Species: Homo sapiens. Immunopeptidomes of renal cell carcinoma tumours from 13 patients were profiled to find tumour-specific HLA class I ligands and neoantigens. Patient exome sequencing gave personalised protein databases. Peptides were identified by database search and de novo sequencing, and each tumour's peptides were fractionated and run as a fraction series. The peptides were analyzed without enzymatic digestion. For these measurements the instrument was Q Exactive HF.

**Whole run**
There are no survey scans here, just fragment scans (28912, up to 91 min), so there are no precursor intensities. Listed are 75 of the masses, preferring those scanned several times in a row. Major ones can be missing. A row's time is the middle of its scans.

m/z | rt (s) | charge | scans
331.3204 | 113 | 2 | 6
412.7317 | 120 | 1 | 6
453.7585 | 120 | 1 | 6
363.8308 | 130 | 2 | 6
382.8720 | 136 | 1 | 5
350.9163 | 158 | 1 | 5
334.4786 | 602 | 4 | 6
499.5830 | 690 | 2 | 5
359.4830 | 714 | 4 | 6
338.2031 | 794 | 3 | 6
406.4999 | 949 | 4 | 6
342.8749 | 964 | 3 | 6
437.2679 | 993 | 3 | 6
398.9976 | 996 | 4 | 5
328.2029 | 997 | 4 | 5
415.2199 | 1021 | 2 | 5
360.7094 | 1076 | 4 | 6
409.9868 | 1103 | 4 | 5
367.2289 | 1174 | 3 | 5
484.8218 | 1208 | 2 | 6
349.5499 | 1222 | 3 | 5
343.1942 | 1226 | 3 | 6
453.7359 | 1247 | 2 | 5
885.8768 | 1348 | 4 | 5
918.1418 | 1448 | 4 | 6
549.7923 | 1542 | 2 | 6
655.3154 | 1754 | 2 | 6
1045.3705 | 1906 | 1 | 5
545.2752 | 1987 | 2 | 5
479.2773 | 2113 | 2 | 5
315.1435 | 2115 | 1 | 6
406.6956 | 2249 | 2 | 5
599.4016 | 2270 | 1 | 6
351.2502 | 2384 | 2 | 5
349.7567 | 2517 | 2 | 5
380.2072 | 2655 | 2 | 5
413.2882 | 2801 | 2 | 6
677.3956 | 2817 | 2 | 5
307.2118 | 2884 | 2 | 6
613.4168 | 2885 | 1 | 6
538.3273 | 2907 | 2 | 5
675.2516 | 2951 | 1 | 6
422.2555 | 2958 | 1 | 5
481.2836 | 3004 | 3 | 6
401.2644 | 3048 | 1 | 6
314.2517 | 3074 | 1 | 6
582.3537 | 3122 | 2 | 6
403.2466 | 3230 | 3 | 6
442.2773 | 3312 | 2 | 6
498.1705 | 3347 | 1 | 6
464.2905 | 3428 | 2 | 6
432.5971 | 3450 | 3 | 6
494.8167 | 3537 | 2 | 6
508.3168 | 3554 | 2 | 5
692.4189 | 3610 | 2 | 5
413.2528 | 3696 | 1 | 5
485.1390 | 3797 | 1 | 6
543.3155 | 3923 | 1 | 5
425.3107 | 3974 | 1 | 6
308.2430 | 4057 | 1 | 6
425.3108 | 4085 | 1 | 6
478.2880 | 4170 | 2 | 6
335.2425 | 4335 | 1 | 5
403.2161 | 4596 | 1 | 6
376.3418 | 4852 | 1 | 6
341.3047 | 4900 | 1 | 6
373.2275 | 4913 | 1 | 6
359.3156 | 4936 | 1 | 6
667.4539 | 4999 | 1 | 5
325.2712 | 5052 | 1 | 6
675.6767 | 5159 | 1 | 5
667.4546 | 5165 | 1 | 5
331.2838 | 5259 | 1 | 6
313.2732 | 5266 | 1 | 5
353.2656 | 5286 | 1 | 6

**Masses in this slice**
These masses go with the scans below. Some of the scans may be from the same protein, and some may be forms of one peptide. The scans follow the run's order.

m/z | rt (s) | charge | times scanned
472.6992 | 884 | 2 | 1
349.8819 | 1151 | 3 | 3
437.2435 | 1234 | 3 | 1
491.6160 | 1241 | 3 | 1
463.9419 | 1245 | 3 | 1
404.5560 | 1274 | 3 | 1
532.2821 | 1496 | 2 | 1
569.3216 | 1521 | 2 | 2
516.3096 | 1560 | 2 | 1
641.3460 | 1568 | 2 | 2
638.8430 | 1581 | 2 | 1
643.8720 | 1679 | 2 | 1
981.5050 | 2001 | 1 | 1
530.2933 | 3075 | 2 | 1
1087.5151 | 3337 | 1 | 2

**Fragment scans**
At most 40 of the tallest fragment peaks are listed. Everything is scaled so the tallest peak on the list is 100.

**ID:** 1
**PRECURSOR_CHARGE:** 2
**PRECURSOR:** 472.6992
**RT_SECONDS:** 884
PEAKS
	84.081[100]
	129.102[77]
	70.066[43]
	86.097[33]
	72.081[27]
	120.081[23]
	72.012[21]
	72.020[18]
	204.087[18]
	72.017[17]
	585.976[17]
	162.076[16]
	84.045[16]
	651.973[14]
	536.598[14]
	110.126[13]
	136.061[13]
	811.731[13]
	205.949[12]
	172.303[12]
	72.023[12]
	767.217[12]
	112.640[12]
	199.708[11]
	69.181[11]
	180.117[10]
Shortlist: no confident match

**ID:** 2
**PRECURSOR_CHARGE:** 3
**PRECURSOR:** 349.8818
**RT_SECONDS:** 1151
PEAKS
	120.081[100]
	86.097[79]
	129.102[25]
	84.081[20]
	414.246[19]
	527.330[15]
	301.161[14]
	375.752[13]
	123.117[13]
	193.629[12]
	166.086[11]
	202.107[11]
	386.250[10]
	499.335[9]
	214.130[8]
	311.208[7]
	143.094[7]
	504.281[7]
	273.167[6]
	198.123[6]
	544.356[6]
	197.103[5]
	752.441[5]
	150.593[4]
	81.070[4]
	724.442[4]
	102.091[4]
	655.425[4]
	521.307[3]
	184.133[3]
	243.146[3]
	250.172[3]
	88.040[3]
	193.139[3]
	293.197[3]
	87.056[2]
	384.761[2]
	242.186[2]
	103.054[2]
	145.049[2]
Shortlist: {"GRSLIKLNF": 0.99}
Ions assigned: 166.086 -> y1 | 521.307 -> y4 | 214.130 -> b2 | 301.161 -> b3 | 414.246 -> b4 | 527.330 -> b5 | 655.425 -> b6 | 384.761 -> b7²⁺ | 504.281 -> y4-NH3 | 197.103 -> b2-NH3 | 375.752 -> b7-H2O²⁺ | 273.167 -> a3 | 386.250 -> a4 | 499.335 -> a5 | 242.186 -> internal IK | 84.081 -> imm(K-NH3) | 86.097 -> imm(L/I) | 87.056 -> imm(N) | 120.081 -> imm(F)

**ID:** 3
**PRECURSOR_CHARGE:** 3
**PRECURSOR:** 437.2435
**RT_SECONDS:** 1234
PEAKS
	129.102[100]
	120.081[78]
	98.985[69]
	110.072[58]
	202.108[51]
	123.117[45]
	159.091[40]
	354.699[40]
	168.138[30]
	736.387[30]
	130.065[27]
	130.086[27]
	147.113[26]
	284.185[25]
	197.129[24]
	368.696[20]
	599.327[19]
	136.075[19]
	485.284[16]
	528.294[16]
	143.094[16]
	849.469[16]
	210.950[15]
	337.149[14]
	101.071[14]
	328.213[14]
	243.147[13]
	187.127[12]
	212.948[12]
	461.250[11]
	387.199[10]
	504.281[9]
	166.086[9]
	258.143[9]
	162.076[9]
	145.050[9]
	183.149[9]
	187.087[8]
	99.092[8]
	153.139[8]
Shortlist: {"(pyro)-QIFRAHLWQK": 0.99}
Ions assigned: 147.113 -> y1 | 461.250 -> y3 | 528.294 -> b4 | 599.327 -> b5 | 736.387 -> b6 | 368.696 -> b6²⁺ | 849.469 -> b7 | 129.102 -> y1-H2O | 130.086 -> y1-NH3 | 258.143 -> y2-NH3 | 197.129 -> a2 | 101.071 -> imm(Q) | 110.072 -> imm(H) | 120.081 -> imm(F) | 159.091 -> imm(W)

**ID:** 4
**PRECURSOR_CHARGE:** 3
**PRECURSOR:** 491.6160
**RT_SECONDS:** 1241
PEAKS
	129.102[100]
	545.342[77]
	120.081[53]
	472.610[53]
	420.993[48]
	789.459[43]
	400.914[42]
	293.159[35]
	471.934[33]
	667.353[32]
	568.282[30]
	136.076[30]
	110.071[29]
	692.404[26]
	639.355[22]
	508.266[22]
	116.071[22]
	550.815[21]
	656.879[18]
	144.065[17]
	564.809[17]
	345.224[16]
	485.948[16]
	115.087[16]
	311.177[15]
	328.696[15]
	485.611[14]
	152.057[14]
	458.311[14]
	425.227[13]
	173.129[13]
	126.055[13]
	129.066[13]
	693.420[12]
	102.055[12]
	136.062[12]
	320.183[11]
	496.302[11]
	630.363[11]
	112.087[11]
Shortlist: {"(ac)-TERRVPFSLLRG": 0.99}
Ions assigned: 345.224 -> y3 | 458.311 -> y4 | 545.342 -> y5 | 692.404 -> y6 | 789.459 -> y7 | 400.914 -> y10³⁺ | 144.065 -> b1 | 293.159 -> b4²⁺ | 508.266 -> b8²⁺ | 564.809 -> b9²⁺ | 656.879 -> y11-NH3²⁺ | 568.282 -> b4-NH3 | 667.353 -> b5-NH3 | 116.071 -> a1 | 485.611 -> precursor-H2O³⁺ | 485.948 -> precursor-NH3³⁺ | 102.055 -> imm(E) | 112.087 -> imm(R-NH3) | 120.081 -> imm(F)

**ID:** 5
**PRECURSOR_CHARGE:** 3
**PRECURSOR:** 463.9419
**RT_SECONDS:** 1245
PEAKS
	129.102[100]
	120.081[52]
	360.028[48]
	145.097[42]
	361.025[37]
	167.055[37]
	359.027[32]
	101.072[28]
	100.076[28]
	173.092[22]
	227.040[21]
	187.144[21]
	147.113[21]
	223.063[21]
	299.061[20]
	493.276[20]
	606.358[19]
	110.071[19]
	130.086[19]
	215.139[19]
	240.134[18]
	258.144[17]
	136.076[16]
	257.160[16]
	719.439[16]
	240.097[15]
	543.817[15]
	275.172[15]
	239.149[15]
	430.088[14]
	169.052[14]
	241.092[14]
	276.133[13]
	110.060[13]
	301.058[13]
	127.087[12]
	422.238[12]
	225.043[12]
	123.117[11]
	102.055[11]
Shortlist: {"ATLEQKILAFQK": 0.99}
Ions assigned: 147.113 -> y1 | 275.172 -> y2 | 422.238 -> y3 | 493.276 -> y4 | 606.358 -> y5 | 719.439 -> y6 | 173.092 -> b2 | 129.102 -> y1-H2O | 130.086 -> y1-NH3 | 257.160 -> y2-H2O | 258.144 -> y2-NH3 | 543.817 -> y9-H2O²⁺ | 145.097 -> a2 | 101.072 -> imm(Q) | 102.055 -> imm(E) | 120.081 -> imm(F)

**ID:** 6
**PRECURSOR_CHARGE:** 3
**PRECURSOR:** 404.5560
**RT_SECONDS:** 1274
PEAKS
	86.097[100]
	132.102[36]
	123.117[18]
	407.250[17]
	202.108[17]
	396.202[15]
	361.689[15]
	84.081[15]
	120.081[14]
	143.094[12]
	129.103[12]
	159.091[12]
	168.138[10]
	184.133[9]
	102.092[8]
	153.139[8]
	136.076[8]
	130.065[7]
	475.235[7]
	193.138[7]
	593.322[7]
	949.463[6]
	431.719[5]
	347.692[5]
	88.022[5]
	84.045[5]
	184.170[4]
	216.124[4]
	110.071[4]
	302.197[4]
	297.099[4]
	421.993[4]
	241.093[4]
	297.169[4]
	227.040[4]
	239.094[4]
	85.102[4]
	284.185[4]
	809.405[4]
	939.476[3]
Shortlist: {"RIHWESASLL": 0.99}
Ions assigned: 132.102 -> y1 | 407.250 -> b3 | 297.169 -> b4²⁺ | 361.689 -> b5²⁺ | 809.405 -> b6 | 396.202 -> b6-H2O²⁺ | 431.719 -> b7-H2O²⁺ | 949.463 -> b8-H2O | 475.235 -> b8-H2O²⁺ | 84.045 -> imm(E-H2O) | 86.097 -> imm(L/I) | 110.071 -> imm(H) | 159.091 -> imm(W)

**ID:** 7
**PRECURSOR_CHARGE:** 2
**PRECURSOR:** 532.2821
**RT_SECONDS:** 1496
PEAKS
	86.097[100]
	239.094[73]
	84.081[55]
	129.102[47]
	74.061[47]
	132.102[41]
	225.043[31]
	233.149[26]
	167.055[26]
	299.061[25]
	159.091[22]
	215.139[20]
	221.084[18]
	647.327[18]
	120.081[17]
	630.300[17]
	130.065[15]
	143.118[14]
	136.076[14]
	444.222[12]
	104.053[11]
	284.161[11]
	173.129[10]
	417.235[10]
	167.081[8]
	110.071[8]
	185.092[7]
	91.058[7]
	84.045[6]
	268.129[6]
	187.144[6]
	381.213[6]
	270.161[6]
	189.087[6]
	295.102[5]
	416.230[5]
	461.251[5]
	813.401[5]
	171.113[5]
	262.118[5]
Shortlist: {"KAFNWPSTL": 0.99}
Ions assigned: 132.102 -> y1 | 233.149 -> y2 | 417.235 -> y4 | 461.251 -> b4 | 647.327 -> b5 | 215.139 -> y2-H2O | 444.222 -> b4-NH3 | 630.300 -> b5-NH3 | 813.401 -> b7-H2O | 74.061 -> imm(T) | 84.081 -> imm(K-NH3) | 86.097 -> imm(L/I) | 120.081 -> imm(F) | 159.091 -> imm(W)

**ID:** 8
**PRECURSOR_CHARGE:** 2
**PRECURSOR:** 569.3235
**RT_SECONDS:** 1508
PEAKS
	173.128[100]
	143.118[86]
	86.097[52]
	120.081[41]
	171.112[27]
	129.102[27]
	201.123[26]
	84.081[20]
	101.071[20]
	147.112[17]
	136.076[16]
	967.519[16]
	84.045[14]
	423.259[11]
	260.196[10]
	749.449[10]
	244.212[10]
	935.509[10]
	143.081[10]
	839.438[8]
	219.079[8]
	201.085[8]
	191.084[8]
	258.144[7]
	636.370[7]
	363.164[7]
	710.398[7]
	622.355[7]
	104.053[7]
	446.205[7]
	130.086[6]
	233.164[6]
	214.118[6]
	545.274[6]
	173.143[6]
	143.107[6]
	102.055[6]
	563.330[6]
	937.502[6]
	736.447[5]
Shortlist: {"AVSMLNVYLK": 0.90}
Ions assigned: 147.112 -> y1 | 260.196 -> y2 | 423.259 -> y3 | 636.370 -> y5 | 749.449 -> y6 | 967.519 -> y8 | 171.112 -> b2 | 258.144 -> b3 | 129.102 -> y1-H2O | 130.086 -> y1-NH3 | 143.118 -> a2 | 191.084 -> internal SM-CO | 214.118 -> internal NV | 219.079 -> internal SM | 446.205 -> internal SMLN | 84.081 -> imm(K-NH3) | 86.097 -> imm(L/I) | 104.053 -> imm(M) | 136.076 -> imm(Y)

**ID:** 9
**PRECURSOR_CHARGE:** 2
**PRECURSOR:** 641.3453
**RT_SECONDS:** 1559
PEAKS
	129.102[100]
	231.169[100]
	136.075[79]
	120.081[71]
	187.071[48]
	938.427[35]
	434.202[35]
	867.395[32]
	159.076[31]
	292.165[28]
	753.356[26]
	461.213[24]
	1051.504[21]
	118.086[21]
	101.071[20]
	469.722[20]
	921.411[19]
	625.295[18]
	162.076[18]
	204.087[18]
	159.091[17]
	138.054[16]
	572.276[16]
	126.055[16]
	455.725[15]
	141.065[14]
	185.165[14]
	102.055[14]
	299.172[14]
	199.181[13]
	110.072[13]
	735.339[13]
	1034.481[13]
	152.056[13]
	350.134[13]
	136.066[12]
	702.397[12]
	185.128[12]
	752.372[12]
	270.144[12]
Shortlist: {"GEYKFQNALLV": 0.99}
Ions assigned: 118.086 -> y1 | 231.169 -> y2 | 187.071 -> b2 | 350.134 -> b3 | 625.295 -> b5 | 753.356 -> b6 | 867.395 -> b7 | 434.202 -> b7²⁺ | 938.427 -> b8 | 469.722 -> b8²⁺ | 735.339 -> b6-H2O | 921.411 -> b8-NH3 | 1034.481 -> b9-NH3 | 159.076 -> a2 | 185.128 -> internal AL | 292.165 -> internal YK | 299.172 -> internal NAL | 461.213 -> internal FQNA | 101.071 -> imm(Q) | 102.055 -> imm(E) | 120.081 -> imm(F) | 136.075 -> imm(Y)

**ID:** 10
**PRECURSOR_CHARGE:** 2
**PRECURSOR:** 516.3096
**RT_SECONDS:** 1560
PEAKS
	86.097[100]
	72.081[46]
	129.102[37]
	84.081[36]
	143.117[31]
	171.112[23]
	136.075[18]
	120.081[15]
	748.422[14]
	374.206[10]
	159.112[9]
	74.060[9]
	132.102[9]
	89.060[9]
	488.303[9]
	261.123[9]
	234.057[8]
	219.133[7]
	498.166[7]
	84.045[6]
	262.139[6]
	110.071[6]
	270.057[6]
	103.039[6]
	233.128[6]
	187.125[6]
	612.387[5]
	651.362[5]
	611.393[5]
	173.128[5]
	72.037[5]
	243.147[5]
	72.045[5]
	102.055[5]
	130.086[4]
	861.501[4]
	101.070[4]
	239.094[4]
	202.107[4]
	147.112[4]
Shortlist: {"AVLPYLLDK": 0.99}
Ions assigned: 147.112 -> y1 | 262.139 -> y2 | 488.303 -> y4 | 748.422 -> y6 | 861.501 -> y7 | 171.112 -> b2 | 129.102 -> y1-H2O | 130.086 -> y1-NH3 | 143.117 -> a2 | 233.128 -> internal PY-CO | 261.123 -> internal PY | 374.206 -> internal LPY | 72.081 -> imm(V) | 84.081 -> imm(K-NH3) | 86.097 -> imm(L/I) | 136.075 -> imm(Y)

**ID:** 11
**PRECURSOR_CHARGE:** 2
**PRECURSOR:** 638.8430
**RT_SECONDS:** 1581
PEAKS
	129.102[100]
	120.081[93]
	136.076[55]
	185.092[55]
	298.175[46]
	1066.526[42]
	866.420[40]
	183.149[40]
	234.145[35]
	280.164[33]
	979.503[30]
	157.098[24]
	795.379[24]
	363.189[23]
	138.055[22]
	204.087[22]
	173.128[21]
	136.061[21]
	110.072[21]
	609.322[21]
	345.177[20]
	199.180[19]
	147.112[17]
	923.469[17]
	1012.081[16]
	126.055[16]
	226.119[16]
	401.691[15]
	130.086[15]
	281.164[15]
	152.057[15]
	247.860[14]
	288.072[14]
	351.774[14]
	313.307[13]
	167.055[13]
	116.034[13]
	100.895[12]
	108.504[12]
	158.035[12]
Shortlist: {"LPSLAADFVESK": 0.99}
Ions assigned: 147.112 -> y1 | 234.145 -> y2 | 363.189 -> y3 | 609.322 -> y5 | 795.379 -> y7 | 866.420 -> y8 | 979.503 -> y9 | 1066.526 -> y10 | 298.175 -> b3 | 129.102 -> y1-H2O | 130.086 -> y1-NH3 | 345.177 -> y3-H2O | 280.164 -> b3-H2O | 183.149 -> a2 | 157.098 -> internal PS-CO | 185.092 -> internal PS | 120.081 -> imm(F)

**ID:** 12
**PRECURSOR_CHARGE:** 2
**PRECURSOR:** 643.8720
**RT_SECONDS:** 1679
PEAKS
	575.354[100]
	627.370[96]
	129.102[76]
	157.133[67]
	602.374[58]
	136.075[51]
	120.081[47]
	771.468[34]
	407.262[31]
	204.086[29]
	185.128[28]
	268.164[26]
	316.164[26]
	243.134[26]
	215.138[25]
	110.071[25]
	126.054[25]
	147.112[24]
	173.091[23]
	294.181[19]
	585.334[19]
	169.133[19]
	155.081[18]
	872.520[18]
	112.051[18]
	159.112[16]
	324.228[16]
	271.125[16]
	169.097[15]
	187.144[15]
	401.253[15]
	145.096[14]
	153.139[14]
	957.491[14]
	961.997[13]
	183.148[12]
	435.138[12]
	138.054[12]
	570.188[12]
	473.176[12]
Shortlist: {"ATLETPVPAFLK": 0.99}
Ions assigned: 147.112 -> y1 | 407.262 -> y3 | 575.354 -> y5 | 771.468 -> y7 | 872.520 -> y8 | 173.091 -> b2 | 129.102 -> y1-H2O | 155.081 -> b2-H2O | 268.164 -> b3-H2O | 145.096 -> a2 | 294.181 -> internal PVP | 316.164 -> internal PAF | 120.081 -> imm(F)

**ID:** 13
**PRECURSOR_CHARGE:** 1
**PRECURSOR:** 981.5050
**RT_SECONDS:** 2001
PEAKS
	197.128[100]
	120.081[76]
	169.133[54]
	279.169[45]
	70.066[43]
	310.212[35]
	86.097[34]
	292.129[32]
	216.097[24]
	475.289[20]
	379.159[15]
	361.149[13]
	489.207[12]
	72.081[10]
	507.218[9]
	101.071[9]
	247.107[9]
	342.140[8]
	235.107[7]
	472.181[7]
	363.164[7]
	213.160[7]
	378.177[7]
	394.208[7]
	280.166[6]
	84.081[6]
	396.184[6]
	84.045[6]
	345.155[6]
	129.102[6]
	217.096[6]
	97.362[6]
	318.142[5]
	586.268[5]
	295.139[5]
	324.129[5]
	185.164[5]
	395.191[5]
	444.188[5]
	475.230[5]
Shortlist: {"SGFSQPVIF": 0.98}
Ions assigned: 279.169 -> y2 | 475.289 -> y4 | 292.129 -> b3 | 379.159 -> b4 | 507.218 -> b5 | 361.149 -> b4-H2O | 489.207 -> b5-H2O | 169.133 -> internal PV-CO | 185.164 -> internal VI-CO | 197.128 -> internal PV | 213.160 -> internal VI | 216.097 -> internal SQ | 217.096 -> internal FS-H2O | 235.107 -> internal FS | 310.212 -> internal PVI | 345.155 -> internal FSQ-H2O | 363.164 -> internal FSQ | 70.066 -> imm(P) | 72.081 -> imm(V) | 84.045 -> imm(Q-NH3) | 86.097 -> imm(L/I) | 101.071 -> imm(Q) | 120.081 -> imm(F)

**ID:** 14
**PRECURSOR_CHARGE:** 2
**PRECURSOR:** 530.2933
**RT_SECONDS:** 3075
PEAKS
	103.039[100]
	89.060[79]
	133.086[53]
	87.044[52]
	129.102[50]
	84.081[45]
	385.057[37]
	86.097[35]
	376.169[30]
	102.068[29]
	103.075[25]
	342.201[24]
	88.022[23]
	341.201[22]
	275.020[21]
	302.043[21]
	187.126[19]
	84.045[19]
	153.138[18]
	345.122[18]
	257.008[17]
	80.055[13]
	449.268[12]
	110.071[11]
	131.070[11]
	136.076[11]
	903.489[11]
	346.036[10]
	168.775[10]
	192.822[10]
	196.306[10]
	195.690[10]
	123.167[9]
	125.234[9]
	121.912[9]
Shortlist: not identified

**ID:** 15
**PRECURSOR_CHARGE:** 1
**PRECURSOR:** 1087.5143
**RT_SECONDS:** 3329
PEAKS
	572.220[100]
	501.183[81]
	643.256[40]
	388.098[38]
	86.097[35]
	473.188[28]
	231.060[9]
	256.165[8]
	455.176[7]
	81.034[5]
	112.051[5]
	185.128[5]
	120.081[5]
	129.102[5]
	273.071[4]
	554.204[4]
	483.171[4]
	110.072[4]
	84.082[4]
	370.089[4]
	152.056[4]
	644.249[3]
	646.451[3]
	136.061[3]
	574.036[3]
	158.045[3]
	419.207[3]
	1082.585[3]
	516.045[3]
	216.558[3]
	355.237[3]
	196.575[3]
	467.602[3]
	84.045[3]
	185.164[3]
Shortlist: {"(ac)-DDDIAALVVD": 0.99}
Ions assigned: 158.045 -> b1 | 273.071 -> b2 | 388.098 -> b3 | 501.183 -> b4 | 572.220 -> b5 | 643.256 -> b6 | 554.204 -> b5-H2O | 473.188 -> a4 | 185.128 -> internal IA | 231.060 -> internal DD | 256.165 -> internal IAA | 86.097 -> imm(L/I)

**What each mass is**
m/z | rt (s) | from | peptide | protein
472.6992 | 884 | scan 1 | no label | -
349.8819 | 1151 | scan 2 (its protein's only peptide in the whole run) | GRSLIKLNF | PPIL2 (rests on one peptide)
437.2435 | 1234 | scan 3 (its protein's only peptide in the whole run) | (pyro)-QIFRAHLWQK | PRPF8 (rests on one peptide)
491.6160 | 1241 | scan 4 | (ac)-TERRVPFSLLRG | HSPB1
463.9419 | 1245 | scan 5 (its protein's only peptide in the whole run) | ATLEQKILAFQK | GAS2L3 (rests on one peptide)
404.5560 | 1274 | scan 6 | RIHWESASLL | C3
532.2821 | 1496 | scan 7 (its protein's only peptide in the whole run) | KAFNWPSTL | ZNF43 (rests on one peptide)
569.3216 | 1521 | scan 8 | AVSMLNVYLK | COX6A1
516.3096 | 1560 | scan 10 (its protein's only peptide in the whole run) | AVLPYLLDK | PEX10 (rests on one peptide)
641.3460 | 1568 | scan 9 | GEYKFQNALLV | ALB
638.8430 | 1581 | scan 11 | LPSLAADFVESK | ALB
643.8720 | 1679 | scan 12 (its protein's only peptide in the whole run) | ATLETPVPAFLK | NES (rests on one peptide)
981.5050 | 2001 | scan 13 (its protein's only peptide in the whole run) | SGFSQPVIF | DAB2 (rests on one peptide)
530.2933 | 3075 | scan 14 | no label | -
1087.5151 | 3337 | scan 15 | (ac)-DDDIAALVVD | ACTB

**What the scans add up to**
- Scans 9 and 11: 2 peptides of Albumin (ALB, P02768). These scans cover residues 326-337 and 423-433 of its 609 residues.